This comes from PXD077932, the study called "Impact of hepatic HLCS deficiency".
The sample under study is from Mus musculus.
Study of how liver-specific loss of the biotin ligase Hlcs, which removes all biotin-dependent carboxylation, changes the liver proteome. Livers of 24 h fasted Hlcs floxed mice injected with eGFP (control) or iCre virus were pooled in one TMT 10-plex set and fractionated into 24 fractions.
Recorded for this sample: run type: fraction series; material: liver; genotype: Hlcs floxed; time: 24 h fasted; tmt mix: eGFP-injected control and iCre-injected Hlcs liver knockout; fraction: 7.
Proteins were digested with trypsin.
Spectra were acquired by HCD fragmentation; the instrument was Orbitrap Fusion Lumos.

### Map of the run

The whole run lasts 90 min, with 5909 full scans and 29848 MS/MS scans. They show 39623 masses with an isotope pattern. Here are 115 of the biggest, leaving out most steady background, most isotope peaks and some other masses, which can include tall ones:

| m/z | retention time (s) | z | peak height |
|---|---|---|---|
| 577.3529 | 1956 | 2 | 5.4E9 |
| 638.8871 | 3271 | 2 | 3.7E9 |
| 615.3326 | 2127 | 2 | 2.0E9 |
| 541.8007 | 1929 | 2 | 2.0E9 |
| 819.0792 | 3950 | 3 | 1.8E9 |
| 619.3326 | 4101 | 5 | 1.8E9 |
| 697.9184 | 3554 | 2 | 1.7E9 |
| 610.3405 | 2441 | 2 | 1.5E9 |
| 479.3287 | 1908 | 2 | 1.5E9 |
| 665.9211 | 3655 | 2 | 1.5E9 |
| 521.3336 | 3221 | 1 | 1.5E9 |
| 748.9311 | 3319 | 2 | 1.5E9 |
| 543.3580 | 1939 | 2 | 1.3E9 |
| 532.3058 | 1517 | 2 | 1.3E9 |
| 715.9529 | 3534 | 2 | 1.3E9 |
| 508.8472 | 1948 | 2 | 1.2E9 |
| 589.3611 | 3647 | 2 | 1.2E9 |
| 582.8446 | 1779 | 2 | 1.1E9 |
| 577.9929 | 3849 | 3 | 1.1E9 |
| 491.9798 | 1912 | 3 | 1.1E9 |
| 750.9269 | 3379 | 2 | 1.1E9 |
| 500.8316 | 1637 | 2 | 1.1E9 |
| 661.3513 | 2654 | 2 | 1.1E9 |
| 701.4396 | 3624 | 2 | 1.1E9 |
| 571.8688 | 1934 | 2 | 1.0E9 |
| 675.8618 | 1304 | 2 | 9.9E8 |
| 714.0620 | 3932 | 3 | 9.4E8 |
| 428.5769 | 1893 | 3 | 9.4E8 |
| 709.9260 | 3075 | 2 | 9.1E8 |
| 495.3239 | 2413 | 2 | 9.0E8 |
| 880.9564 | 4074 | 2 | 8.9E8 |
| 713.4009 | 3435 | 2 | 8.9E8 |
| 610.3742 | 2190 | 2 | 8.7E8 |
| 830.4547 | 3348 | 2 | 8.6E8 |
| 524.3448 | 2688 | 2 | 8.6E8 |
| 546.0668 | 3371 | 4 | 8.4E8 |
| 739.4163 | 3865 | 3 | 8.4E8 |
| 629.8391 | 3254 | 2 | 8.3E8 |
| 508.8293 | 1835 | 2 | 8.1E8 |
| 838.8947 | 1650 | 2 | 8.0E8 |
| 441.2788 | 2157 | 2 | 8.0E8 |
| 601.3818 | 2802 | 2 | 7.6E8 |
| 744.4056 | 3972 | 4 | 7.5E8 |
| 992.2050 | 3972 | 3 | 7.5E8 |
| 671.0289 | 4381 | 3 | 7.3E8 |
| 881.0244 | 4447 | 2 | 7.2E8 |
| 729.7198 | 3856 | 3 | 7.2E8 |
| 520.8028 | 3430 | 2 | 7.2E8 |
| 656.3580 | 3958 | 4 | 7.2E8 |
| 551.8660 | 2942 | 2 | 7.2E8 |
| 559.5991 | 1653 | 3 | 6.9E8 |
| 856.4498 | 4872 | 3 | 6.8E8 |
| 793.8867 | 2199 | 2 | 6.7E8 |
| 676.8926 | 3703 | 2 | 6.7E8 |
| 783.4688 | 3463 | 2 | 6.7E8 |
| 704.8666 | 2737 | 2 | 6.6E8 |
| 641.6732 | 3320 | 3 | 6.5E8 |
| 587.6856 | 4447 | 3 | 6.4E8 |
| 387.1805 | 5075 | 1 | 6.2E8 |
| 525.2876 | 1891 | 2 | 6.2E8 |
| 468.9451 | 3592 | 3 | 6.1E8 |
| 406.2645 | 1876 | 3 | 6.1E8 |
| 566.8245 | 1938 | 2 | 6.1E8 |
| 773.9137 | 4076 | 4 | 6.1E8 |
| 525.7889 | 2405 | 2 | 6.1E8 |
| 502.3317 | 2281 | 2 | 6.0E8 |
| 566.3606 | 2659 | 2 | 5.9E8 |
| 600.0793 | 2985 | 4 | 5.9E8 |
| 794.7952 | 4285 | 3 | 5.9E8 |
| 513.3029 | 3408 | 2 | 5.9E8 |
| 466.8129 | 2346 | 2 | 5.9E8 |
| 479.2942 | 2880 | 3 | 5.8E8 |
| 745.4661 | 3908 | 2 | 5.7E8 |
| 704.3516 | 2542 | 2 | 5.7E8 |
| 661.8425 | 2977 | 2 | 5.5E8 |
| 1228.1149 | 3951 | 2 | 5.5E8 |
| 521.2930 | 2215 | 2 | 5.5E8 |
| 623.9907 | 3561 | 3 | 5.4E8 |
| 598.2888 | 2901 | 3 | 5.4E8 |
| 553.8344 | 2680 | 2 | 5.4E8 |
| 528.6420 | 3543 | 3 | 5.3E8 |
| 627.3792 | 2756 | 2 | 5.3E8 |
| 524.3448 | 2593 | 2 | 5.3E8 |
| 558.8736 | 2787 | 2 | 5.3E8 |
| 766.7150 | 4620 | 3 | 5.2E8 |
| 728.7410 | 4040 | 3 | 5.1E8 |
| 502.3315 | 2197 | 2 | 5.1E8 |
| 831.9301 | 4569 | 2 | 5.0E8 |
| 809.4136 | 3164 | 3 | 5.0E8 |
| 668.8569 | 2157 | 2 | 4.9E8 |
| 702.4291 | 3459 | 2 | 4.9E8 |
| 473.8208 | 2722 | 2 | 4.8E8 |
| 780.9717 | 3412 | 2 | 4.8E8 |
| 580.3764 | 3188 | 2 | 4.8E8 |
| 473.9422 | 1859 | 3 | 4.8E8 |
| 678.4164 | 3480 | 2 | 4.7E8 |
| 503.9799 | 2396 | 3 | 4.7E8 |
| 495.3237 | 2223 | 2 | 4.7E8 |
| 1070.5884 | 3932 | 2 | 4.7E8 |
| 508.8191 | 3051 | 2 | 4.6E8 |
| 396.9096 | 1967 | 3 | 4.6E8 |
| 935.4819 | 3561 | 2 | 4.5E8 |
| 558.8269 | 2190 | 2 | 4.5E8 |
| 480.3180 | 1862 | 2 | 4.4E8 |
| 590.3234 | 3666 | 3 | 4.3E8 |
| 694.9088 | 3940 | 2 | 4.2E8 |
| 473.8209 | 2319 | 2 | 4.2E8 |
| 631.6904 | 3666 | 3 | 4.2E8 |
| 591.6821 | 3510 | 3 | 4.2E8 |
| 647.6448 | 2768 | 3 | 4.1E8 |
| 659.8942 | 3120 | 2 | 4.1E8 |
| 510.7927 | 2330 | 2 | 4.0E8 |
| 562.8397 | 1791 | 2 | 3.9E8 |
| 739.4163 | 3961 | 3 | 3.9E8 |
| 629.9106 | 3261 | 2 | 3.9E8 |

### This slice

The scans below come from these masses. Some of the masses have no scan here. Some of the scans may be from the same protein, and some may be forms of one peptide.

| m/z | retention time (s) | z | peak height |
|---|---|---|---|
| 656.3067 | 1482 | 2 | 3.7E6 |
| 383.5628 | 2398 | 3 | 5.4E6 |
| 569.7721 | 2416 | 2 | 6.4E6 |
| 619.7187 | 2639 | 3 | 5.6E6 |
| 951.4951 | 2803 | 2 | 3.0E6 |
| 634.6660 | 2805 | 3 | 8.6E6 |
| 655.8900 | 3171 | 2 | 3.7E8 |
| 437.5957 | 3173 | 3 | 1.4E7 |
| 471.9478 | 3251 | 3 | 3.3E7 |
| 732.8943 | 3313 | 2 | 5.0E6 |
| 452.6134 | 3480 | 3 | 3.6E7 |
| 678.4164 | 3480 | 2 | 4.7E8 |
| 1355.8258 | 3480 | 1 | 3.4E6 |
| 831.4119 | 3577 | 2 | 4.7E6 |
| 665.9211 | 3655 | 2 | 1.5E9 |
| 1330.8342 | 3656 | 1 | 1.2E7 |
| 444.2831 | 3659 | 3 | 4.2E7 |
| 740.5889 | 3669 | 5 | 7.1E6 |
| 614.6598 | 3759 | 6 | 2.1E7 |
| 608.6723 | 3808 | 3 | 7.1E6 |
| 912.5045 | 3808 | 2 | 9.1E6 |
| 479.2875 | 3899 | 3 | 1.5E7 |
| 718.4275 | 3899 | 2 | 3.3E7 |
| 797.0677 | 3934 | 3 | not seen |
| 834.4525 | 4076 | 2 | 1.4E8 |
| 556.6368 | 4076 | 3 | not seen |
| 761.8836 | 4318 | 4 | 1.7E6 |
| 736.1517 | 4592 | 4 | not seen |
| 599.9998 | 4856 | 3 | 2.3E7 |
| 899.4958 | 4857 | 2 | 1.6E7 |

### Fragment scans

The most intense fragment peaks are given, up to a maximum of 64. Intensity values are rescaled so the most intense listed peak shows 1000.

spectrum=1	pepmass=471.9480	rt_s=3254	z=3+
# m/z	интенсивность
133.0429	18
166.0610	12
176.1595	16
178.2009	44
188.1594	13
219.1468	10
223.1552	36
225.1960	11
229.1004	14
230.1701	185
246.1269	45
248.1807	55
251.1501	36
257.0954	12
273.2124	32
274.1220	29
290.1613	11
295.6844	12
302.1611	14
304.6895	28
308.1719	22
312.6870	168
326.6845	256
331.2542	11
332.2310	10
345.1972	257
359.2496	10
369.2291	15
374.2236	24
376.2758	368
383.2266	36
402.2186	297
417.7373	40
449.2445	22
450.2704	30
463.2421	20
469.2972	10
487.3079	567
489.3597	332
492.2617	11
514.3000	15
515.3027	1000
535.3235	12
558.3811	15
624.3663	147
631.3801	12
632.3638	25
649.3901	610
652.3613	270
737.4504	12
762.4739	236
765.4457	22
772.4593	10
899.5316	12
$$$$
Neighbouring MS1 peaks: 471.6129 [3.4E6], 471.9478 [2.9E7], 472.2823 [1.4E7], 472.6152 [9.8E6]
Peptide call: [TMT6plex]-N[Deamidated]GIHLC[Carbamidomethyl]LK[TMT6plex]
Reliability: firm
From: Cytochrome P450 4A14 (Cyp4a14, O35728)
Peak annotations:
515.3027,b(3)+
649.3901,y(3)+
487.3079,a(3)+
376.2758,y(1)+
489.3597,y(2)+
402.2186,b(2)+
652.3613,b(4)+
345.1972,b(1)+
326.6845,b(4)++
762.4739,y(4)+
230.1701,tag ion
624.3663,a(4)+
246.1269,internal LC[Carbamidomethyl]-CO
251.1501,internal IH
383.2266,b(5)++
223.1552,internal IH-CO
450.2704,y(5)++
274.1220,internal LC[Carbamidomethyl]
632.3638,y(3)-NH3+
374.2236,a(2)+
308.1719,internal GIH
765.4457,b(5)+
463.2421,b(6)++
133.0429,Imm-C(cam)
737.4504,a(5)+
535.3235,y(7)++
631.3801,y(3)-H2O+
899.5316,y(5)+
359.2496,y(1)-NH3+

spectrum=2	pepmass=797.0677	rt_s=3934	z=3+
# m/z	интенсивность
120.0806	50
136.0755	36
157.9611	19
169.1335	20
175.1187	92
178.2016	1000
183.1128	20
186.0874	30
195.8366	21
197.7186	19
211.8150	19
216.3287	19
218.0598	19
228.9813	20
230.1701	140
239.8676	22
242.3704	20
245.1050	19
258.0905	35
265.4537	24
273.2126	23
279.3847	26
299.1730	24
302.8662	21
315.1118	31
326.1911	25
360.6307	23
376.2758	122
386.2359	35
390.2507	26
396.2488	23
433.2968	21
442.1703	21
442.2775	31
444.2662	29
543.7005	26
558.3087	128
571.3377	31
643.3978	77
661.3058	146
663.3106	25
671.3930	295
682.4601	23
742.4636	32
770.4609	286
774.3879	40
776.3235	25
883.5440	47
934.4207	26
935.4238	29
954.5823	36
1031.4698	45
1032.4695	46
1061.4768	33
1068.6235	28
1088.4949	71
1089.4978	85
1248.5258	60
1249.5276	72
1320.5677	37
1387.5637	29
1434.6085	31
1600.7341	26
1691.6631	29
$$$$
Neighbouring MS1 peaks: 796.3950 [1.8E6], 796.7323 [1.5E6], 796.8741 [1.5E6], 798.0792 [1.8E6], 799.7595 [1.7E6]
Peptide call: unknown

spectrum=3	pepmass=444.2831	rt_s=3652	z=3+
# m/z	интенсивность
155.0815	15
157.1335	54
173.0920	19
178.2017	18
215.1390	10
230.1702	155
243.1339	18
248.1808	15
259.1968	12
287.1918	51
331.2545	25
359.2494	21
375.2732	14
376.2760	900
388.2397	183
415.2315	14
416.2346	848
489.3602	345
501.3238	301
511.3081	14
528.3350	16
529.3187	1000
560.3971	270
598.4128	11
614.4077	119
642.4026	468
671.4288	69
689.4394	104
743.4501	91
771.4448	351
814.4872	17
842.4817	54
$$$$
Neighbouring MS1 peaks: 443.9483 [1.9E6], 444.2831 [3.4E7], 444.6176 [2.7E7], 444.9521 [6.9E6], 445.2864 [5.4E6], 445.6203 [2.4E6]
Peptide call: [TMT6plex]-GELLEAIK[TMT6plex]
Reliability: firm
From: Superoxide dismutase [Mn], mitochondrial (Sod2, P09671)
Peak annotations:
529.3187,b(3)+
376.2760,y(1)+
416.2346,b(2)+
642.4026,b(4)+
771.4448,b(5)+
489.3602,y(2)+
501.3238,a(3)+
560.3971,y(3)+
388.2397,a(2)+
230.1702,tag ion
614.4077,a(4)+
689.4394,y(4)+
743.4501,a(5)+
671.4288,y(4)-H2O+
842.4817,b(6)+
287.1918,b(1)+
359.2494,y(1)-NH3+
243.1339,internal EL
814.4872,a(6)+
511.3081,b(3)-H2O+
259.1968,a(1)+
215.1390,internal EL-CO

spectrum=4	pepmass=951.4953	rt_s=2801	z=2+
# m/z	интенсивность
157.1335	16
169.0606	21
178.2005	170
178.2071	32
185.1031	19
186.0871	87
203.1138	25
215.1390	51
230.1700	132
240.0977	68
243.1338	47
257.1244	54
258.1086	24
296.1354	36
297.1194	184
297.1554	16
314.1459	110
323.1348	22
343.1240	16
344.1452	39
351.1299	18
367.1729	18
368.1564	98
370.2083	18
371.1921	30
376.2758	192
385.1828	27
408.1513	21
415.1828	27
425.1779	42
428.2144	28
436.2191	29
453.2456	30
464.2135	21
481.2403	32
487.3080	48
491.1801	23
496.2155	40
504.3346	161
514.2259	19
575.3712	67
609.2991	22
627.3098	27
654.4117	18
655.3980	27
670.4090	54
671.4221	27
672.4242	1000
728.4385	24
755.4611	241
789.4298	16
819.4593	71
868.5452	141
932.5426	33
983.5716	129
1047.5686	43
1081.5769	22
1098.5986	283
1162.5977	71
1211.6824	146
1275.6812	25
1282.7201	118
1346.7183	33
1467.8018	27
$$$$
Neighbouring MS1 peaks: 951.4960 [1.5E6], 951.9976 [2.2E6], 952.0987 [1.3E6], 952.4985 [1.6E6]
Peptide call: LEQGQAIDDLM[Oxidation]PAQK[TMT6plex]
Reliability: firm
From: Creatine kinase B-type (Ckb, Q04447)
Peak annotations:
672.4242,y(4)+
1098.5986,y(8)-CH4SO+
755.4611,y(5)-CH4SO+
376.2758,y(1)+
504.3346,y(2)+
1211.6824,y(9)-CH4SO+
868.5452,y(6)-CH4SO+
230.1700,tag ion
983.5716,y(7)-CH4SO+
1282.7201,y(10)-CH4SO+
314.1459,internal QGQ
186.0871,internal QG
819.4593,y(5)+
1162.5977,y(8)+
240.0977,internal EQ-H2O
575.3712,y(3)+
257.1244,internal GQA
215.1390,a(2)+
487.3080,y(2)-NH3+
243.1338,b(2)+
1047.5686,y(7)+
344.1452,internal IDD
1346.7183,y(10)+
932.5426,y(6)+
371.1921,b(3)+
428.2144,b(4)+
415.1828,internal AIDD
385.1828,internal QGQA
627.3098,b(6)+
655.3980,y(4)-NH3+
1467.8018,y(12)-CH4SO+
1275.6812,y(9)+
258.1086,internal EQ
491.1801,internal DDLM[Oxidation]
609.2991,b(6)-H2O+
654.4117,y(4)-H2O+
370.2083,internal GQAI
297.1554,internal PAQ

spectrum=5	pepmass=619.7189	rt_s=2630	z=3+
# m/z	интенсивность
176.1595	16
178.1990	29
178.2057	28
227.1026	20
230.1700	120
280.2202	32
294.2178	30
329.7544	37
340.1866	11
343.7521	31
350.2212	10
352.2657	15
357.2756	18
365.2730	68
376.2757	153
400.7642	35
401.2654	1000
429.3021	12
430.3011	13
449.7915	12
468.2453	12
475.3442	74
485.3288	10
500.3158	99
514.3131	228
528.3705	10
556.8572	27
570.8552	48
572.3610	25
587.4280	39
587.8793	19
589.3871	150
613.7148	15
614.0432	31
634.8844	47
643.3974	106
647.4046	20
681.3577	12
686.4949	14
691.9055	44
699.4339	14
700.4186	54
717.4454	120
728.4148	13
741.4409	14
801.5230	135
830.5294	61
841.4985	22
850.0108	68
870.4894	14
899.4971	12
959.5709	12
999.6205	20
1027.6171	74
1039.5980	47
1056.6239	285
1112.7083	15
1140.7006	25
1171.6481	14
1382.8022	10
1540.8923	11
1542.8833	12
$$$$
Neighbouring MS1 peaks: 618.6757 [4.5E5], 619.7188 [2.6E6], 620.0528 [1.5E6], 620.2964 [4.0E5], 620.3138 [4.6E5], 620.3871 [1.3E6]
Peptide call: [TMT6plex]-K[TMT6plex]VDVYGYVVK[TMT6plex]
Reliability: good
From: Receptor-type tyrosine-protein phosphatase C (Ptprc, P06800)
Peak annotations:
401.2654,b(3)++
1056.6239,y(7)+
376.2757,y(1)+
801.5230,b(3)+
230.1700,tag ion
475.3442,y(2)+
1039.5980,y(7)-NH3+
691.9055,b(8)++
587.4280,b(1)+
343.7521,b(2)++
614.0432,precursor-NH3+++
294.2178,b(1)++
613.7148,precursor-H2O+++
741.4409,b(9)++
686.4949,b(2)+
1171.6481,y(8)+
1382.8022,b(8)+

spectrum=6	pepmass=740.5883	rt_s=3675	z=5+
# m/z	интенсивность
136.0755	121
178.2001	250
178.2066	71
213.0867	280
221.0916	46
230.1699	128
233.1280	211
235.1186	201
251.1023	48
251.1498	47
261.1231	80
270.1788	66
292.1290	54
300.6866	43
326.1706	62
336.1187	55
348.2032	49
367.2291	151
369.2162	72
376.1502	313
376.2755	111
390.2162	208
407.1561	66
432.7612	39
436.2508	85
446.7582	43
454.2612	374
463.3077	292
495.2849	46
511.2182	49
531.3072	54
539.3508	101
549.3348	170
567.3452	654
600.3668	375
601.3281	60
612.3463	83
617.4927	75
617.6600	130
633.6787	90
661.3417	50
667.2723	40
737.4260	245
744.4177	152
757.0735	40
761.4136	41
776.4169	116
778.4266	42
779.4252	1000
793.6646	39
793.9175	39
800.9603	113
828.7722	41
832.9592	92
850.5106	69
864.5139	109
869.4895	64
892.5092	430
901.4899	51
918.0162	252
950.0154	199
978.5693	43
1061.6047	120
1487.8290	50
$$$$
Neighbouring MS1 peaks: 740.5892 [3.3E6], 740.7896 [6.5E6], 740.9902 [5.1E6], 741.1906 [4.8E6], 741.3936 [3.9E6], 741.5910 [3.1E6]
Peptide call: [TMT6plex]-HSLPDLPYDYGALEPHINAQIM[Oxidation]QLHHSK[TMT6plex]
Reliability: firm
From: Superoxide dismutase [Mn], mitochondrial (Sod2, P09671)
Peak annotations:
779.4252,b(5)+
567.3452,b(3)+
892.5092,b(6)+
600.3668,y(3)+
454.2612,b(2)+
376.1502,internal PYD
463.3077,y(2)+
213.0867,internal PD
918.0162,y(14)-CH4SO++
737.4260,y(4)+
233.1280,internal PY-CO
390.2162,b(5)++
235.1186,internal PH
950.0154,y(14)++
549.3348,b(3)-H2O+
744.4177,y(11)-CH4SO++
367.2291,b(1)+
230.1699,tag ion
136.0755,Imm-Y
1061.6047,y(7)-CH4SO+
776.4169,y(11)++
800.9603,y(12)-CH4SO++
376.2755,y(1)+
864.5139,a(6)+
539.3508,a(3)+
832.9592,y(12)++
633.6787,y(14)+++
436.2508,b(2)-H2O+
261.1231,internal PY
369.2162,y(4)++
850.5106,y(5)+
407.1561,internal DYGA
869.4895,y(13)-CH4SO++
326.1706,internal LPD
601.3281,y(13)+++
336.1187,internal DYG
292.1290,internal YGA
901.4899,y(13)++
1487.8290,y(11)-CH4SO+
661.3417,internal PHINAQ
348.2032,internal PHI
251.1498,internal HI
495.2849,b(7)++
221.0916,internal YG
300.6866,y(3)++
978.5693,y(6)+
446.7582,b(6)++
761.4136,b(5)-H2O+
667.2723,internal PYDYGA
757.0735,y(18)+++

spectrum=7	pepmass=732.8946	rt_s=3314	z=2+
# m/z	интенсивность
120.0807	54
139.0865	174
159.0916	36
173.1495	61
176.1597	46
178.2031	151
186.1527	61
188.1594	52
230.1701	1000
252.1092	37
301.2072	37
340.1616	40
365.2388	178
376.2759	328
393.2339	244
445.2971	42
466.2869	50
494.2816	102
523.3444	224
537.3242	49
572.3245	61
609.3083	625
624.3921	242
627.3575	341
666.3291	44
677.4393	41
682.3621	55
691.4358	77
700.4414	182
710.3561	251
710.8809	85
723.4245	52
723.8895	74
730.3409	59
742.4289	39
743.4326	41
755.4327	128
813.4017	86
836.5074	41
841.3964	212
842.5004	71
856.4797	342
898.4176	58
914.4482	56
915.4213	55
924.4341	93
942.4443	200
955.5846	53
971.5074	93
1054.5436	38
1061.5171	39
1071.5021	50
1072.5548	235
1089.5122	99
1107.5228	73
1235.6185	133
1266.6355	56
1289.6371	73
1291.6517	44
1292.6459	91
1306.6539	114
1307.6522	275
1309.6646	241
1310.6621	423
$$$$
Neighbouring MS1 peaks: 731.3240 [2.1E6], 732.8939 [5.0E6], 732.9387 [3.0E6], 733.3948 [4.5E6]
Peptide call: [TMT6plex]-YTDTMTFK[TMT6plex]
Reliability: firm
From: UDP-glucuronosyltransferase 1A9 (Ugt1a9, Q62452)
Peak annotations:
230.1701,tag ion
609.3083,b(3)+
856.4797,y(5)+
376.2759,y(1)+
710.3561,b(4)+
393.2339,b(1)+
624.3921,y(3)+
1072.5548,y(7)+
523.3444,y(2)+
841.3964,b(5)+
942.4443,b(6)+
365.2388,a(1)+
755.4327,y(4)+
494.2816,b(2)+
1089.5122,b(7)+
971.5074,y(6)+
924.4341,b(6)-H2O+
813.4017,a(5)+
723.8895,precursor-H2O++
914.4482,a(6)+
682.3621,a(4)+
120.0807,Imm-F
466.2869,a(2)+
1071.5021,b(7)-H2O+
1061.5171,a(7)+
1054.5436,y(7)-H2O+

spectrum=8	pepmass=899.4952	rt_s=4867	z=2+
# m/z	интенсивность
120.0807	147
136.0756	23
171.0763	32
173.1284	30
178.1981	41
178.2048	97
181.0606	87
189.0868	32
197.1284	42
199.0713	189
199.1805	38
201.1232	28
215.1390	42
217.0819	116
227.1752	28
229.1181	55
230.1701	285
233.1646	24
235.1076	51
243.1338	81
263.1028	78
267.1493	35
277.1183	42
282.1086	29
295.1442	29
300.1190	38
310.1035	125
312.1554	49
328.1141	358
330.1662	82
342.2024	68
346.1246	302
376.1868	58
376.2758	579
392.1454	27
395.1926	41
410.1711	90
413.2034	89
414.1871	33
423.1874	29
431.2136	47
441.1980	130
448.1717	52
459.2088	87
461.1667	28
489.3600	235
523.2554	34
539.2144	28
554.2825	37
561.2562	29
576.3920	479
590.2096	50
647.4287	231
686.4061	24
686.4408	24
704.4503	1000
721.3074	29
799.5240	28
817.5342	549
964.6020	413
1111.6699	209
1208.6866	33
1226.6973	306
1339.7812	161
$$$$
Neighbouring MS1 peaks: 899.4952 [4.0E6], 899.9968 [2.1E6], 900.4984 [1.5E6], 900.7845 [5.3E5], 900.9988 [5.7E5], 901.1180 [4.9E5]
Peptide call: ESEIIDFFLGASLK[TMT6plex]
Reliability: firm
From: Small ribosomal subunit protein uS5 (Rps2, P25444)
Peak annotations:
704.4503,y(5)+
376.2758,y(1)+
817.5342,y(6)+
576.3920,y(3)+
964.6020,y(7)+
328.1141,b(3)-H2O+
1226.6973,y(9)+
346.1246,b(3)+
230.1701,tag ion
489.3600,y(2)+
647.4287,y(4)+
1111.6699,y(8)+
199.0713,b(2)-H2O+
1339.7812,y(10)+
120.0807,Imm-F
441.1980,b(4)-H2O+
217.0819,b(2)+
410.1711,internal DFF
459.2088,b(4)+
330.1662,internal SEI
243.1338,internal EI
263.1028,internal DF
342.2024,internal IID
376.1868,internal IDF
229.1181,internal ID
235.1076,internal DF-CO
312.1554,internal SEI-H2O
431.2136,a(4)+
215.1390,internal EI-CO
199.1805,internal II-CO
554.2825,b(5)-H2O+
267.1493,internal FF-CO
523.2554,internal IDFF
1208.6866,y(9)-H2O+
189.0868,a(2)+
173.1284,internal SL-CO
295.1442,internal FF
201.1232,internal SL
799.5240,y(6)-H2O+
227.1752,internal II
686.4408,y(5)-H2O+

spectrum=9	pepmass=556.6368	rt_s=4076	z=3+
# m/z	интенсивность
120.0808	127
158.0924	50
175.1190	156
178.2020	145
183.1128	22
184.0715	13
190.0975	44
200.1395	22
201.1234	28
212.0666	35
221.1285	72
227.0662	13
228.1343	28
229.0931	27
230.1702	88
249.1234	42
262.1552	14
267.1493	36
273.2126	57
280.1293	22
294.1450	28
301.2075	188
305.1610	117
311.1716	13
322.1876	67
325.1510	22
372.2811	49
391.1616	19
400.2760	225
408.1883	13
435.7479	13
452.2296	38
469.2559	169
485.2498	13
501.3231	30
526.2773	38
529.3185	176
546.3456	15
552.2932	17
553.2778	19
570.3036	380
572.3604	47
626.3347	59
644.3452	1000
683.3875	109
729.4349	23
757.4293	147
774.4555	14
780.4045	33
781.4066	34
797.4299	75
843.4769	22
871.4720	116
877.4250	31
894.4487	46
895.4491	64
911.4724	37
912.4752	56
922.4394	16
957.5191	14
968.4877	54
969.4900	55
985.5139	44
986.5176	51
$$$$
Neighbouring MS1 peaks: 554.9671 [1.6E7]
Peptide call: [TMT6plex]-AVEDLNNLTFFR
Reliability: firm
From: Cytochrome P450 4A14 (Cyp4a14, O35728)
Peak annotations:
644.3452,b(4)+
570.3036,y(4)+
400.2760,b(2)+
301.2075,b(1)+
529.3185,b(3)+
469.2559,y(3)+
175.1190,y(1)+
757.4293,b(5)+
120.0808,Imm-F
305.1610,y(2)-NH3+
871.4720,b(6)+
683.3875,y(5)+
230.1702,tag ion
797.4299,y(6)+
221.1285,internal TF-CO
322.1876,y(2)+
626.3347,b(4)-H2O+
273.2126,a(1)+
969.4900,b(7)-NH3+ iso1
968.4877,b(7)-NH3+
986.5176,b(7)+ iso1
158.0924,y(1)-NH3+
372.2811,a(2)+
894.4487,y(7)-NH3+
985.5139,b(7)+
249.1234,internal TF
452.2296,y(3)-NH3+
911.4724,y(7)+
780.4045,y(6)-NH3+
501.3231,a(3)+
228.1343,internal LN
229.0931,internal NN
729.4349,a(5)+
200.1395,internal LN-CO
843.4769,a(6)+
553.2778,y(4)-NH3+
552.2932,y(4)-H2O+
957.5191,a(7)+

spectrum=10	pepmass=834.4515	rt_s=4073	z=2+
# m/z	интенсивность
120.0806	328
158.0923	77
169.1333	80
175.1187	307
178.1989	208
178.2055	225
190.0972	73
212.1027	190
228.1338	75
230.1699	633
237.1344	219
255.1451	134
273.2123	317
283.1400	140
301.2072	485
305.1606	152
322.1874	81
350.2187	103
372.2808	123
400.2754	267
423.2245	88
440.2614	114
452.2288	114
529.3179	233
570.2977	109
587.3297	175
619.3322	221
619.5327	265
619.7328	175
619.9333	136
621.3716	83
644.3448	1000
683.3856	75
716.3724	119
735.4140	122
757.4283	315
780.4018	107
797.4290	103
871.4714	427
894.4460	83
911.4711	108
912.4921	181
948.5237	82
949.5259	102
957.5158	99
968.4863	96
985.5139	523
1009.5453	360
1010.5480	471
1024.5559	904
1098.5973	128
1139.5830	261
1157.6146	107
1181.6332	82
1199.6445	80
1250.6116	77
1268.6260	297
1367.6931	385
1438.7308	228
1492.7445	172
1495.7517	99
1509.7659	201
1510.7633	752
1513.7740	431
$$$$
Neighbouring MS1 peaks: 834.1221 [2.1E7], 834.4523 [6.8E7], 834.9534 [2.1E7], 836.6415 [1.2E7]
Same neutral mass as scan 9, in a different charge state and at about the same time. The peaks in common include that scan's b(6)+, b(7)+, y(1)+, y(2)+, y(4)+, y(5)+, y(6)+ and y(7)+.
Peptide call: [TMT6plex]-AVEDLNNLTFFR
Reliability: firm
From: Cytochrome P450 4A14 (Cyp4a14, O35728)
Peak annotations:
644.3448,b(4)+
1024.5559,y(8)+
230.1699,tag ion
985.5139,b(7)+
301.2072,b(1)+
871.4714,b(6)+
1367.6931,y(11)+
120.0806,Imm-F
273.2123,a(1)+
757.4283,b(5)+
175.1187,y(1)+
1268.6260,y(10)+
400.2754,b(2)+
1139.5830,y(9)+
529.3179,b(3)+
305.1606,y(2)-NH3+
1098.5973,b(8)+
372.2808,a(2)+
452.2288,y(3)-NH3+
570.2977,y(4)+
911.4711,y(7)+
780.4018,y(6)-NH3+
797.4290,y(6)+
957.5158,a(7)+
968.4863,b(7)-NH3+
894.4460,y(7)-NH3+
1181.6332,b(9)-H2O+
322.1874,y(2)+
1199.6445,b(9)+
158.0923,y(1)-NH3+
1250.6116,y(10)-H2O+
228.1338,internal LN
683.3856,y(5)+

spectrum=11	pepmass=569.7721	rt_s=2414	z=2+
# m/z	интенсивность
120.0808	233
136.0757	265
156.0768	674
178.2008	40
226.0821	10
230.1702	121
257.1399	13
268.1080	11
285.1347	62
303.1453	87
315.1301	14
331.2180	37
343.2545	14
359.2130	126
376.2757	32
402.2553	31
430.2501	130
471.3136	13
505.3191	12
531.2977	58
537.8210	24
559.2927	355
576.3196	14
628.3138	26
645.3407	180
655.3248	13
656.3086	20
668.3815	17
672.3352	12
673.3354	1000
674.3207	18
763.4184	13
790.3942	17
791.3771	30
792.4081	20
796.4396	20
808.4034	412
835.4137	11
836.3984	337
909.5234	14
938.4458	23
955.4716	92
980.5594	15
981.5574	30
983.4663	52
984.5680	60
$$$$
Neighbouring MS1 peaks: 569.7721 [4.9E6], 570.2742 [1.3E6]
Peptide call: [TMT6plex]-EAENYFH
Reliability: firm
From: Pyridoxine-5'-phosphate oxidase (Pnpo, Q91XF0)
Peak annotations:
673.3354,b(4)+
156.0768,y(1)+
808.4034,a(5)+
559.2927,b(3)+
836.3984,b(5)+
136.0757,Imm-Y
120.0808,Imm-F
645.3407,a(4)+
430.2501,b(2)+
359.2130,b(1)+
230.1702,tag ion
955.4716,a(6)+
303.1453,y(2)+
285.1347,y(2)-H2O+
531.2977,a(3)+
983.4663,b(6)+
331.2180,a(1)+
402.2553,a(2)+
656.3086,b(4)-NH3+
315.1301,internal AEN
655.3248,b(4)-H2O+

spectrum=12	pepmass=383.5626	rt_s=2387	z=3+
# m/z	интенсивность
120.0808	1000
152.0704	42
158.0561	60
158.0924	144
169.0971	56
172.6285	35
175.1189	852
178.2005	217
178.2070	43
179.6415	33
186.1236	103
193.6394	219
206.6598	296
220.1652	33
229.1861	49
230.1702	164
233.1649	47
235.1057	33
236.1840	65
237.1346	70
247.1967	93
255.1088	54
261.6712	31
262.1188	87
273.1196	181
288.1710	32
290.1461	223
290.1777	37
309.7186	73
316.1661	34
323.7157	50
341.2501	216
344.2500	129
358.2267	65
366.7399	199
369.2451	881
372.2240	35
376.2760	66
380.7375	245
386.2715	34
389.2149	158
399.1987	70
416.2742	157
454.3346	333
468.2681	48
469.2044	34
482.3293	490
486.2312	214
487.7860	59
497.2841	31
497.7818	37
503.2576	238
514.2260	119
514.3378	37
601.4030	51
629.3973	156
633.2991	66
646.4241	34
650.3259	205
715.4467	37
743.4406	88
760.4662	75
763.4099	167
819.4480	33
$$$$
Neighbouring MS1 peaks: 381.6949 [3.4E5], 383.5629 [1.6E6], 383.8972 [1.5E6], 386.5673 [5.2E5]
Peptide call: [TMT6plex]-RLFNVDR
Reliability: firm
From: Proteasome subunit alpha type-3 (Psma3, O70435)
Peak annotations:
120.0808,Imm-F
175.1189,y(1)+
482.3293,b(2)-NH3+
380.7375,b(4)++
503.2576,y(4)+
290.1461,y(2)+
193.6394,b(1)++
486.2312,y(4)-NH3+
650.3259,y(5)+
273.1196,y(2)-NH3+
763.4099,y(6)+
230.1702,tag ion
389.2149,y(3)+
629.3973,b(3)-NH3+
158.0924,y(1)-NH3+
743.4406,b(4)-NH3+
262.1188,internal FN
760.4662,b(4)+
633.2991,y(5)-NH3+
487.7860,b(6)++
323.7157,b(3)++
372.2240,b(4)-NH3++
386.2715,b(1)+
646.4241,b(3)+

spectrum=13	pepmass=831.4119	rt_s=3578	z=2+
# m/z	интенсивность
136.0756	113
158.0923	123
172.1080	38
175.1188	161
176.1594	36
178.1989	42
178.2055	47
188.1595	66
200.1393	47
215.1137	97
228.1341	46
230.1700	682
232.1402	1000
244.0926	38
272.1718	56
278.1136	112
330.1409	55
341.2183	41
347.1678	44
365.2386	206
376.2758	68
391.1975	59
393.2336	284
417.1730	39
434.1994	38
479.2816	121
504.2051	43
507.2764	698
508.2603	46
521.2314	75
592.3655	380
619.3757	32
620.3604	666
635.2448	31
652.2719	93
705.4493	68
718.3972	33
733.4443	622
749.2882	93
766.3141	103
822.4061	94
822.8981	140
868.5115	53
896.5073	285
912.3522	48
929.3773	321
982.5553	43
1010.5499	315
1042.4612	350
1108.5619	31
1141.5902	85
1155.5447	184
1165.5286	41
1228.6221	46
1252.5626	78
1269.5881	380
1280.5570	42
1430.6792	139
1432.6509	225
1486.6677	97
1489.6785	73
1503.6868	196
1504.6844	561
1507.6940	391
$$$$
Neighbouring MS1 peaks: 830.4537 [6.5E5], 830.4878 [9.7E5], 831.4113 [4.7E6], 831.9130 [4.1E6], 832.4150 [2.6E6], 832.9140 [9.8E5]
Peptide call: [TMT6plex]-YNIIYNMSSDGR
Reliability: firm
From: Cytochrome P450 4A14 (Cyp4a14, O35728)
Peak annotations:
232.1402,y(2)+
507.2764,b(2)+
230.1700,tag ion
620.3604,b(3)+
733.4443,b(4)+
1269.5881,y(11)+
592.3655,a(3)+
1042.4612,y(9)+
929.3773,y(8)+
1010.5499,b(6)+
896.5073,b(5)+
393.2336,b(1)+
365.2386,a(1)+
1155.5447,y(10)+
175.1188,y(1)+
822.8981,precursor-NH3++
1430.6792,b(10)+
158.0923,y(1)-NH3+
479.2816,a(2)+
136.0756,Imm-Y
278.1136,internal YN
766.3141,y(7)+
215.1137,y(2)-NH3+
822.4061,precursor-H2O++
749.2882,y(7)-NH3+
652.2719,y(6)+
1141.5902,b(7)+
1252.5626,y(11)-NH3+
521.2314,y(5)+
705.4493,a(4)+
391.1975,internal IYN
330.1409,y(3)-NH3+
868.5115,a(5)+
912.3522,y(8)-NH3+
200.1393,internal NI-CO
1228.6221,b(8)+
228.1341,internal NI
347.1678,y(3)+
504.2051,y(5)-NH3+
982.5553,a(6)+
341.2183,internal NII
417.1730,y(4)-NH3+
434.1994,y(4)+
635.2448,y(6)-NH3+

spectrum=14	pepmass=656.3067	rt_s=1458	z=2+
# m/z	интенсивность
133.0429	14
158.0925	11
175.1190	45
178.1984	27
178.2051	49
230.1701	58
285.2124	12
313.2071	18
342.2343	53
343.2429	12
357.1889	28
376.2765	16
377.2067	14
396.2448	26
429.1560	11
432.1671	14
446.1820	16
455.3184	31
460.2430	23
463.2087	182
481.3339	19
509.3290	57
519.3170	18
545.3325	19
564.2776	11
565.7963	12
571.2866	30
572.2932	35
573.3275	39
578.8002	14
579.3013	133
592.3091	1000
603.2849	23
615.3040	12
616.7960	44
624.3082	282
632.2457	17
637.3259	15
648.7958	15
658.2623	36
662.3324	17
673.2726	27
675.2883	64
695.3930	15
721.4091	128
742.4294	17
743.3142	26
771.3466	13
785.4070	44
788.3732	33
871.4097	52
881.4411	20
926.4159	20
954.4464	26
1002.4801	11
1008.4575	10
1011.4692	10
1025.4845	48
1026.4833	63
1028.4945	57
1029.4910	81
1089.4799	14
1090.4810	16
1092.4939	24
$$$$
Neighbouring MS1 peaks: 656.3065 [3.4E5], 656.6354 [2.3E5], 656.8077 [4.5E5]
Peptide call: [TMT6plex]-M[Oxidation]M[Oxidation]IPDC[Carbamidomethyl]QR
Reliability: good
From: Tubulin-specific chaperone A (Tbca, P48428)
Peak annotations:
624.3082,precursor-CH4SO++
463.2087,y(3)+
675.2883,y(5)+
230.1701,tag ion
871.4097,y(7)-CH4SO+
175.1190,y(1)+
785.4070,b(5)-CH4SO+
573.3275,b(3)-CH4SO+
658.2623,y(5)-NH3+
788.3732,y(6)+
460.2430,b(2)-CH4SO+
446.1820,y(3)-NH3+
637.3259,b(3)+
133.0429,Imm-C(cam)
377.2067,b(1)+
771.3466,y(6)-NH3+
158.0925,y(1)-NH3+

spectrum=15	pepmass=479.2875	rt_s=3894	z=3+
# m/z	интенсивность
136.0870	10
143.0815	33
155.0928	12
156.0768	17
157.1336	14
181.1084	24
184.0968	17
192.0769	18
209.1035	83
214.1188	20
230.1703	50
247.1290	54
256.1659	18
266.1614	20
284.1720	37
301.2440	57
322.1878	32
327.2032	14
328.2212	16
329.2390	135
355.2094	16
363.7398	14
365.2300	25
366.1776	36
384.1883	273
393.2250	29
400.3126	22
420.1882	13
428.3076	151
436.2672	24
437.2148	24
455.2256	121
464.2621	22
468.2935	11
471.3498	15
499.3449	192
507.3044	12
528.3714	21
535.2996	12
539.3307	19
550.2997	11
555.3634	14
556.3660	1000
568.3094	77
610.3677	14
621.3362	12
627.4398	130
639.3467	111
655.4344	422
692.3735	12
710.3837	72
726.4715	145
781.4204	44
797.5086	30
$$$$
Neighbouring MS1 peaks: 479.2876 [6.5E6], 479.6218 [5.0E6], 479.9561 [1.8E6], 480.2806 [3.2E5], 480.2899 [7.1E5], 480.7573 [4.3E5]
Peptide call: [TMT6plex]-VVAGVLHLGNID
Reliability: firm
From: Unconventional myosin-VI (Myo6, Q64331)
Peak annotations:
556.3660,b(4)+
655.4344,b(5)+
499.3449,b(3)+
428.3076,b(2)+
329.2390,b(1)+
627.4398,a(5)+
301.2440,a(1)+
247.1290,y(2)+
230.1703,tag ion
781.4204,y(7)+
400.3126,a(2)+
528.3714,a(4)+
471.3498,a(3)+
327.2032,internal VAGV

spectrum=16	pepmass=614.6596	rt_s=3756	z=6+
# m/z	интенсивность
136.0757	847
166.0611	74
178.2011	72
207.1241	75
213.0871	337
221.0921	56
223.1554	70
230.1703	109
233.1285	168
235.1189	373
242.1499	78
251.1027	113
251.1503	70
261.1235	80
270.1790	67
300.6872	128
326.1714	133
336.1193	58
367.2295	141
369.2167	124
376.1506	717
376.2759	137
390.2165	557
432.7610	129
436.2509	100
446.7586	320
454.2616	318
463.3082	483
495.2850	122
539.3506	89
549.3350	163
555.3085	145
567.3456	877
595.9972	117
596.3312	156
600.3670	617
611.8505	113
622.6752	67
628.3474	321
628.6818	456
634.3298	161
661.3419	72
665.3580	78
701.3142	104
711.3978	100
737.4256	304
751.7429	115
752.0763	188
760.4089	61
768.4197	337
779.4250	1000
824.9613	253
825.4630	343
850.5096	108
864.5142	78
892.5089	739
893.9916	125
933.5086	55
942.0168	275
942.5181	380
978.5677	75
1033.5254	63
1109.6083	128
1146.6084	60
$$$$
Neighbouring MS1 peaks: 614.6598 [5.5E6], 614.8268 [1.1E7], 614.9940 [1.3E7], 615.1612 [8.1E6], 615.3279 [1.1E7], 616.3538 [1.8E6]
Compared with scan 6, this peptide measures about 15.99 Da lighter. The peaks in common include that scan's y(1)+, y(2)+, y(3)+, y(3)++, y(4)+, y(4)++, y(5)+ and y(6)+. Moved by the same mass, divided by the ion's charge: that scan's y(11)++ to 768.4197, y(12)++ to 824.9613, y(13)+++ to 595.9972, y(14)++ to 942.0168, y(14)+++ to 628.3474.
Peptide call: [TMT6plex]-HSLPDLPYDYGALEPHINAQIMQLHHSK[TMT6plex]
Reliability: firm
From: Superoxide dismutase [Mn], mitochondrial (Sod2, P09671)
Peak annotations:
779.4250,b(5)+
567.3456,b(3)+
136.0757,Imm-Y
892.5089,b(6)+
376.1506,internal PYD
600.3670,y(3)+
390.2165,b(5)++
463.3082,y(2)+
628.6818,y(14)+++ iso1
942.5181,y(14)++ iso1
235.1189,internal PH
825.4630,y(12)++ iso1
768.4197,y(11)++
213.0871,internal PD
628.3474,y(14)+++
446.7586,b(6)++
454.2616,b(2)+
737.4256,y(4)+
942.0168,y(14)++
824.9613,y(12)++
752.0763,y(18)+++ iso1
233.1285,internal PY-CO
549.3350,b(3)-H2O+
634.3298,b(9)++
596.3312,y(13)+++ iso1
555.3085,y(7)++
367.2295,b(1)+
376.2759,y(1)+
326.1714,internal LPD
300.6872,y(3)++
1109.6083,y(7)+
369.2167,y(4)++
495.2850,b(7)++
595.9972,y(13)+++
751.7429,y(18)+++
611.8505,y(8)++
230.1703,tag ion
850.5096,y(5)+
701.3142,internal PDLPYD
436.2509,b(2)-H2O+
711.3978,y(10)++
539.3506,a(3)+
261.1235,internal PY
242.1499,internal QI
864.5142,a(6)+
978.5677,y(6)+
207.1241,internal PH-CO
661.3419,internal PHINAQ
251.1503,internal HI
223.1554,y(2)-H2O++
336.1193,internal DYG
221.0921,internal YG
933.5086,y(14)-NH3++

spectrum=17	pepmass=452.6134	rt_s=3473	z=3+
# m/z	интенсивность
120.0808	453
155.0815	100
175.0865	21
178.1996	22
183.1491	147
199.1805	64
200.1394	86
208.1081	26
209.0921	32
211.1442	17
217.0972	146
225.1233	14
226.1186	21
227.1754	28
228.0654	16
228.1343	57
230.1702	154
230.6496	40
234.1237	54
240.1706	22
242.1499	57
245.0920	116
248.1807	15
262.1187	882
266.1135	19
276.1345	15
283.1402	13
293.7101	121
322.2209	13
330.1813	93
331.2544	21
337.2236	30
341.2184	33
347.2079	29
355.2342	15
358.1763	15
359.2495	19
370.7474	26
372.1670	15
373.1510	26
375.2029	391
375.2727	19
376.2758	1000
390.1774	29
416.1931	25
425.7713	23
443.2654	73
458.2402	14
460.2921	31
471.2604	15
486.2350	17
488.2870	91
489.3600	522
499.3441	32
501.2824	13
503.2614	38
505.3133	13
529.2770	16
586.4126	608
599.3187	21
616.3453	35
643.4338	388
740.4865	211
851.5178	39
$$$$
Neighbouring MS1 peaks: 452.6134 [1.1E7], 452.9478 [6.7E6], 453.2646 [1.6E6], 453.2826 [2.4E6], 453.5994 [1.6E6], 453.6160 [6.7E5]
Peptide call: FNIIQPGPIK[TMT6plex]
Reliability: firm
From: 2,4-dienoyl-CoA reductase [(3E)-enoyl-CoA-producing], mitochondrial (Decr1, Q9CQ62)
Peak annotations:
376.2758,y(1)+
262.1187,b(2)+
586.4126,y(3)+
489.3600,y(2)+
120.0808,Imm-F
375.2029,b(3)+
643.4338,y(4)+
740.4865,y(5)+
230.1702,tag ion
183.1491,internal PI-CO
293.7101,y(3)++
245.0920,b(2)-NH3+
155.0815,internal PG
488.2870,b(4)+
200.1394,internal NI-CO
199.1805,internal II-CO
228.1343,internal NI
242.1499,internal IQ
234.1237,a(2)+
851.5178,y(6)-NH3+
616.3453,b(5)+
341.2184,internal NII
460.2921,a(4)+
347.2079,a(3)+
227.1754,internal II
370.7474,y(5)++
599.3187,b(5)-NH3+
226.1186,internal QP
359.2495,y(1)-NH3+
211.1442,internal PI
471.2604,b(4)-NH3+
358.1763,b(3)-NH3+
355.2342,internal IIQ
283.1402,internal QPG
322.2209,y(4)++

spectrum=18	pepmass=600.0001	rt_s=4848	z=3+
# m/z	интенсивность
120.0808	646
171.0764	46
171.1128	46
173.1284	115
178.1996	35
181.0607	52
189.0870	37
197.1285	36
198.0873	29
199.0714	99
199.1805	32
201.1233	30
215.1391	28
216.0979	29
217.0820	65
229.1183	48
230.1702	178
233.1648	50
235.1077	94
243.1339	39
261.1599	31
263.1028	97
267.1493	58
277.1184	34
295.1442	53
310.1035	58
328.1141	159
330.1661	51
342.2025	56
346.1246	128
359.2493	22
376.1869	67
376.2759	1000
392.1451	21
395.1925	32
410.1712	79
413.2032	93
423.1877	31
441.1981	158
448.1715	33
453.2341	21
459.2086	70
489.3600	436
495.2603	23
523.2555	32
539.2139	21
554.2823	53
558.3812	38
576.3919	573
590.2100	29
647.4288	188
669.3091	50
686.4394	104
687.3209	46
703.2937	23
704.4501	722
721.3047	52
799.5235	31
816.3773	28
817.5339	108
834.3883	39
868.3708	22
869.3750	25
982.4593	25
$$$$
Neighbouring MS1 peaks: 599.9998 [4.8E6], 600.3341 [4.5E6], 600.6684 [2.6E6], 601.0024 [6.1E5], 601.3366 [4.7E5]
Same neutral mass as scan 8, in a different charge state and at about the same time. Recurring here: scan 8's b(3)+, b(4)+, y(1)+, y(2)+, y(3)+, y(4)+, y(5)+ and y(6)+.
Peptide call: ESEIIDFFLGASLK[TMT6plex]
Reliability: firm
From: Small ribosomal subunit protein uS5 (Rps2, P25444)
Peak annotations:
376.2759,y(1)+
704.4501,y(5)+
120.0808,Imm-F
576.3919,y(3)+
489.3600,y(2)+
647.4288,y(4)+
230.1702,tag ion
328.1141,b(3)-H2O+
441.1981,b(4)-H2O+
346.1246,b(3)+
173.1284,internal SL-CO
817.5339,y(6)+
686.4394,y(5)-H2O+
199.0714,b(2)-H2O+
263.1028,internal DF
235.1077,internal DF-CO
410.1712,internal DFF
459.2086,b(4)+
376.1869,internal IDF
217.0820,b(2)+
267.1493,internal FF-CO
342.2025,internal IID
295.1442,internal FF
554.2823,b(5)-H2O+
330.1661,internal SEI
669.3091,b(6)-H2O+
233.1648,internal FL-CO
229.1183,internal ID
171.1128,internal LG
687.3209,b(6)+
834.3883,b(7)+
243.1339,internal EI
558.3812,y(3)-H2O+
189.0870,a(2)+
523.2555,internal IDFF
261.1599,internal FL
799.5235,y(6)-H2O+
201.1233,internal SL
216.0979,internal GAS
198.0873,internal GAS-H2O
816.3773,b(7)-H2O+
215.1391,internal EI-CO
359.2493,y(1)-NH3+

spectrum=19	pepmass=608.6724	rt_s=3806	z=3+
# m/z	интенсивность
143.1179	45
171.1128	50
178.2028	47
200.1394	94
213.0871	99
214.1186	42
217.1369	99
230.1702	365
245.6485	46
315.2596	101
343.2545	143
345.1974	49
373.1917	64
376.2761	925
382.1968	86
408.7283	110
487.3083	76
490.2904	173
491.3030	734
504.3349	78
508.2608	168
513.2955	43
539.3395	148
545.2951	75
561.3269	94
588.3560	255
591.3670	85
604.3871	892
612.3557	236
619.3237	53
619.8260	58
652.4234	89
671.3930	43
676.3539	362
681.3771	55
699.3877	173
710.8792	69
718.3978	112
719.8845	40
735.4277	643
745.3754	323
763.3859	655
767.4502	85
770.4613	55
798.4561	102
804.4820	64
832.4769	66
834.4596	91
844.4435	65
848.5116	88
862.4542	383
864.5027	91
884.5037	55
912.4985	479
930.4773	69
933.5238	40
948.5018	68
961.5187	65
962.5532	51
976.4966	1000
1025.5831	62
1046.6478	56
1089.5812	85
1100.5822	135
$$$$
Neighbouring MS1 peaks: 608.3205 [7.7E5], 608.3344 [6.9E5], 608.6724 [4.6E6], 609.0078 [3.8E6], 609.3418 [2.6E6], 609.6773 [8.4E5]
Peptide call: [TMT6plex]-IM[Oxidation]ADSVNIMLDK[TMT6plex]
Reliability: firm
From: Cytochrome P450 4A14 (Cyp4a14, O35728)
Peak annotations:
976.4966,b(7)+
376.2761,y(1)+
604.3871,y(3)+
491.3030,y(2)+
763.3859,b(5)+
735.4277,y(4)+
912.4985,precursor++
862.4542,b(6)+
230.1702,tag ion
676.3539,b(4)+
745.3754,b(5)-H2O+
612.3557,b(4)-CH4SO+
699.3877,b(5)-CH4SO+
490.2904,b(2)+
343.2545,b(1)+
718.3978,y(4)-NH3+
798.4561,b(6)-CH4SO+
315.2596,a(1)+
561.3269,b(3)+
834.4596,a(6)+
848.5116,y(5)+
1089.5812,b(8)+
948.5018,a(7)+
844.4435,b(6)-H2O+
1025.5831,b(8)-CH4SO+
962.5532,y(6)+
214.1186,internal VN

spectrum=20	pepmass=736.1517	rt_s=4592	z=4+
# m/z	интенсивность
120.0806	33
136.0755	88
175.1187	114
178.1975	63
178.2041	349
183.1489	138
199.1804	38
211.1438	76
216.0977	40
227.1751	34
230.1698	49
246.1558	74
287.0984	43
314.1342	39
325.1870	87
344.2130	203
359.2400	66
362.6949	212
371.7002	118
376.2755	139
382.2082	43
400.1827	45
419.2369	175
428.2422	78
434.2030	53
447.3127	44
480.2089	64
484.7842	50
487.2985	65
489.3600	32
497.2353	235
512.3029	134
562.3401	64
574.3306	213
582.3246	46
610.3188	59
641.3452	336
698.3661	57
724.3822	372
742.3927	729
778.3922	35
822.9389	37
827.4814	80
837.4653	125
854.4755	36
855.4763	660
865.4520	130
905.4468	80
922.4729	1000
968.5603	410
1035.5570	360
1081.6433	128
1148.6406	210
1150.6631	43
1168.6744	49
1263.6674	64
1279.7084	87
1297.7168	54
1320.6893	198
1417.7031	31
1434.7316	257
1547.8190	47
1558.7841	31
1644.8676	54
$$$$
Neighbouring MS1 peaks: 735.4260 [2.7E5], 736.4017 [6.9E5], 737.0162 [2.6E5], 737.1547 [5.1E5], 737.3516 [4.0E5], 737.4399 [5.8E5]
Peptide call: [TMT6plex]-NPAETLLLSEPLNGDLLGQYSQLAR
Reliability: firm
From: Deaminated glutathione amidase (Nit1, Q8VDK1)
Peak annotations:
922.4729,y(8)+
742.3927,b(5)+
855.4763,b(6)+
968.5603,b(7)+
724.3822,b(5)-H2O+
1035.5570,y(9)+
641.3452,b(4)+
1434.7316,y(13)+
497.2353,internal PLNGD
574.3306,y(5)+
1148.6406,y(10)+
344.2130,b(1)+
1320.6893,y(12)+
183.1489,internal PL-CO
512.3029,b(3)+
865.4520,y(7)+
1081.6433,b(8)+
837.4653,b(6)-H2O+
175.1187,y(1)+
136.0755,Imm-Y
1279.7084,b(10)-H2O+
325.1870,internal PLN
827.4814,a(6)+
905.4468,y(8)-NH3+
211.1438,internal PL
246.1558,y(2)+
359.2400,y(3)+
487.2985,y(4)+
1263.6674,y(11)+
610.3188,internal PLNGDL
1644.8676,y(15)+
1297.7168,b(10)+
230.1698,tag ion
1168.6744,b(9)+
1547.8190,y(14)+
400.1827,internal LNGD
1150.6631,b(9)-H2O+
287.0984,internal NGD
382.2082,internal PLNG
216.0977,internal SQ
314.1342,internal SEP
199.1804,internal LL-CO
822.9389,y(15)++
227.1751,internal LL
1417.7031,y(13)-NH3+

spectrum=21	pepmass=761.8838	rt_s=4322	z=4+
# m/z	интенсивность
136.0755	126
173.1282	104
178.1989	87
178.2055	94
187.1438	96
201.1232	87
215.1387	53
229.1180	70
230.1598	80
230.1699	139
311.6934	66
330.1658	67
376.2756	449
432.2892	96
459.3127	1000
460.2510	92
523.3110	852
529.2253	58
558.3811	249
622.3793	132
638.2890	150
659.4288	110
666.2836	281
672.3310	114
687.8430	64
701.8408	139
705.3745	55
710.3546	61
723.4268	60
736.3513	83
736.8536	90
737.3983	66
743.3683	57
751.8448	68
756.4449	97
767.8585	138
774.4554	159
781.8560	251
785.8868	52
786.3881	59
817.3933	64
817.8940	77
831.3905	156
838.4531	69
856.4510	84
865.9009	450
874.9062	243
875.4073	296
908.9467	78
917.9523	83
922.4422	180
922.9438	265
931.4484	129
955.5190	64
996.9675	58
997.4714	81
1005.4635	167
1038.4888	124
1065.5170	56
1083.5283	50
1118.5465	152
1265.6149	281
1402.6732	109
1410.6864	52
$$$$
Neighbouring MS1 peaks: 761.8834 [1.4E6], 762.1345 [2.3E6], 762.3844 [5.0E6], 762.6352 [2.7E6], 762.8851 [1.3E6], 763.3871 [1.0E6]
Peptide call: LDGQDHPLEIFHC[Carbamidomethyl]VSLMTLDTVM[Oxidation]K[TMT6plex]
Reliability: firm
From: Cytochrome P450 4A14 (Cyp4a14, O35728)
Peak annotations:
459.3127,y(2)-CH4SO+
523.3110,y(2)+
865.9009,b(15)-H2O++
376.2756,y(1)+
875.4073,b(15)++ iso1
1265.6149,b(11)+
666.2836,b(6)+
922.9438,b(16)-H2O++ iso1
781.8560,b(13)++
558.3811,y(3)-CH4SO+
874.9062,b(15)++
922.4422,b(16)-H2O++
1005.4635,b(9)+
774.4554,y(5)-CH4SO+
831.3905,b(14)++
1118.5465,b(10)+
638.2890,a(6)+
230.1699,tag ion
701.8408,b(12)++
622.3793,y(3)+
931.4484,b(16)++
1038.4888,b(18)-H2O++
659.4288,y(4)-CH4SO+
1402.6732,b(12)+
187.1438,internal TL-CO
201.1232,a(2)+
736.3513,b(19)+++
997.4714,b(17)++ iso1
229.1180,b(2)+
838.4531,y(5)+
330.1658,internal TLD
737.3983,internal PLEIFH
311.6934,y(3)++
723.4268,y(4)+
529.2253,b(5)+
996.9675,b(17)++
215.1387,internal TL

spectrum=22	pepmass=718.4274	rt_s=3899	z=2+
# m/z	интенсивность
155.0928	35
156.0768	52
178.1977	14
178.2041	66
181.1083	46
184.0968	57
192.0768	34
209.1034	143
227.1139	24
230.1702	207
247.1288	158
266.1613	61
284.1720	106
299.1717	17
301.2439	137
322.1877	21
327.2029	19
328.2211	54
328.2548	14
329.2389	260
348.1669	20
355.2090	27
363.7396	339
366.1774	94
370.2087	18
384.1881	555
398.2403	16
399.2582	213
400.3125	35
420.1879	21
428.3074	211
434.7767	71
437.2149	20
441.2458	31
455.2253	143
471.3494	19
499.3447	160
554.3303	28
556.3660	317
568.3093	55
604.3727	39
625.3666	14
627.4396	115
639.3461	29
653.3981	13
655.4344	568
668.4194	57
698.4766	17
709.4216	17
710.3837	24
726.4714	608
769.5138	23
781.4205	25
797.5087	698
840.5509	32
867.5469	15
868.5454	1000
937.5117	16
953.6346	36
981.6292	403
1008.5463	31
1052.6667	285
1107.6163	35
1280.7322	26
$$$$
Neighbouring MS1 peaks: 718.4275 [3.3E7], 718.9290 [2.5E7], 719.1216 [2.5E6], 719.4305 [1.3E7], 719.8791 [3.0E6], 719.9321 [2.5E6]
The same neutral mass as scan 15, in a different charge state and at about the same time. Shared peaks include that scan's b(1)+, b(2)+, b(3)+, b(4)+, b(5)+, y(2)+ and y(7)+.
Peptide call: [TMT6plex]-VVAGVLHLGNID
Reliability: firm
From: Unconventional myosin-VI (Myo6, Q64331)
Peak annotations:
655.4344,b(5)+
556.3660,b(4)+
329.2389,b(1)+
428.3074,b(2)+
230.1702,tag ion
499.3447,b(3)+
247.1288,y(2)+
301.2439,a(1)+
627.4396,a(5)+
1107.6163,y(11)+
400.3125,a(2)+
1008.5463,y(10)+
781.4205,y(7)+
471.3494,a(3)+
327.2029,internal VAGV
709.4216,precursor-H2O++
937.5117,y(9)+
398.2403,internal LGNI

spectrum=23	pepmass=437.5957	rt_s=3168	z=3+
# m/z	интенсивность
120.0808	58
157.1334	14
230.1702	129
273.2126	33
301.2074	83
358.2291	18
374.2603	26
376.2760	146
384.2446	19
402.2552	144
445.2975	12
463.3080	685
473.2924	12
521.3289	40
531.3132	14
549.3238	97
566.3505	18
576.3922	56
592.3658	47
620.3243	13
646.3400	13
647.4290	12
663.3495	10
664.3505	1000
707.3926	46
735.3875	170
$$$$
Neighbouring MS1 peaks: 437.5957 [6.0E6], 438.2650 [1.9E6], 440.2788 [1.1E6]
Peptide call: [TMT6plex]-ATFDAISK[TMT6plex]
Reliability: firm
From: Small ribosomal subunit protein uS5 (Rps2, P25444)
Peak annotations:
664.3505,b(4)+
463.3080,y(2)+
735.3875,b(5)+
376.2760,y(1)+
402.2552,b(2)+
230.1702,tag ion
549.3238,b(3)+
301.2074,b(1)+
120.0808,Imm-F
576.3922,y(3)+
707.3926,a(5)+
521.3289,a(3)+
273.2126,a(1)+
374.2603,a(2)+
384.2446,b(2)-H2O+
531.3132,b(3)-H2O+
646.3400,b(4)-H2O+
445.2975,y(2)-H2O+
647.4290,y(4)+

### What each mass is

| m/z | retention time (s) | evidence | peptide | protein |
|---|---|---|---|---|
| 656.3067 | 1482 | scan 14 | [TMT6plex]-M[Oxidation]M[Oxidation]IPDC[Carbamidomethyl]QR | Tbca |
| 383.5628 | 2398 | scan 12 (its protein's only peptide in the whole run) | [TMT6plex]-RLFNVDR | Psma3 (rests on one peptide) |
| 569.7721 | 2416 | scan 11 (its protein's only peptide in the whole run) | [TMT6plex]-EAENYFH | Pnpo (rests on one peptide) |
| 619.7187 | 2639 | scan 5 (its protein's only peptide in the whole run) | [TMT6plex]-K[TMT6plex]VDVYGYVVK[TMT6plex] | Ptprc (rests on one peptide) |
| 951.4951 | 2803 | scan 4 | LEQGQAIDDLM[Oxidation]PAQK[TMT6plex] | Ckb |
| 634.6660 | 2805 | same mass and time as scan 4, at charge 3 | LEQGQAIDDLM[Oxidation]PAQK[TMT6plex] | Ckb |
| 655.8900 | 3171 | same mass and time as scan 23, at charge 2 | [TMT6plex]-ATFDAISK[TMT6plex] | Rps2 |
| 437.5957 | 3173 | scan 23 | [TMT6plex]-ATFDAISK[TMT6plex] | Rps2 |
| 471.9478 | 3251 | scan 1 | [TMT6plex]-N[Deamidated]GIHLC[Carbamidomethyl]LK[TMT6plex] | Cyp4a14 |
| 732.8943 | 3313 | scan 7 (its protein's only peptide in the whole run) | [TMT6plex]-YTDTMTFK[TMT6plex] | Ugt1a9 (rests on one peptide) |
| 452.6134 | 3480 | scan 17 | FNIIQPGPIK[TMT6plex] | Decr1 |
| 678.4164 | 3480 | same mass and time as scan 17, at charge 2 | FNIIQPGPIK[TMT6plex] | Decr1 |
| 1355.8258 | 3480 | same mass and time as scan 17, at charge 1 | FNIIQPGPIK[TMT6plex] | Decr1 |
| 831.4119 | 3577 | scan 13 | [TMT6plex]-YNIIYNMSSDGR | Cyp4a14 |
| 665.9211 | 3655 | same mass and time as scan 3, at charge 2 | [TMT6plex]-GELLEAIK[TMT6plex] | Sod2 |
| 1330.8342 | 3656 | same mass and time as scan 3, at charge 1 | [TMT6plex]-GELLEAIK[TMT6plex] | Sod2 |
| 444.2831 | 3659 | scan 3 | [TMT6plex]-GELLEAIK[TMT6plex] | Sod2 |
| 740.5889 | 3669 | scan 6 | [TMT6plex]-HSLPDLPYDYGALEPHINAQIM[Oxidation]QLHHSK[TMT6plex] | Sod2 |
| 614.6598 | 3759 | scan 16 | [TMT6plex]-HSLPDLPYDYGALEPHINAQIMQLHHSK[TMT6plex] | Sod2 |
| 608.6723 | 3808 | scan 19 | [TMT6plex]-IM[Oxidation]ADSVNIMLDK[TMT6plex] | Cyp4a14 |
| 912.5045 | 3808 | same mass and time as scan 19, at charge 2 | [TMT6plex]-IM[Oxidation]ADSVNIMLDK[TMT6plex] | Cyp4a14 |
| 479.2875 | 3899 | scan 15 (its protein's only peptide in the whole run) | [TMT6plex]-VVAGVLHLGNID | Myo6 (rests on one peptide) |
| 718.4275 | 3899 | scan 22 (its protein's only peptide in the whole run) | [TMT6plex]-VVAGVLHLGNID | Myo6 (rests on one peptide) |
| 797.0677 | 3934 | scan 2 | unknown | - |
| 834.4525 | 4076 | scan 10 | [TMT6plex]-AVEDLNNLTFFR | Cyp4a14 |
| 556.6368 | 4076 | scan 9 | [TMT6plex]-AVEDLNNLTFFR | Cyp4a14 |
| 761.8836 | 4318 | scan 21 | LDGQDHPLEIFHC[Carbamidomethyl]VSLMTLDTVM[Oxidation]K[TMT6plex] | Cyp4a14 |
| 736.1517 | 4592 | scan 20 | [TMT6plex]-NPAETLLLSEPLNGDLLGQYSQLAR | Nit1 |
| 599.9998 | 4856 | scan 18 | ESEIIDFFLGASLK[TMT6plex] | Rps2 |
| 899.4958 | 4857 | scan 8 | ESEIIDFFLGASLK[TMT6plex] | Rps2 |

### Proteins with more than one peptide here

- Scans 1, 9, 10, 13, 19 and 21: 5 peptides of Cytochrome P450 4A14 (Cyp4a14, O35728). These scans cover residues 158-169, 173-196, 217-228, 236-247 and 497-504 of its 507 residues.
- Scans 3, 6 and 16: 2 peptides of Superoxide dismutase [Mn], mitochondrial (Sod2, P09671). These scans cover residues 26-53 and 115-122 of its 222 residues.
- Scans 8, 18 and 23: 2 peptides of Small ribosomal subunit protein uS5 (Rps2, P25444). These scans cover residues 90-103 and 239-246 of its 293 residues.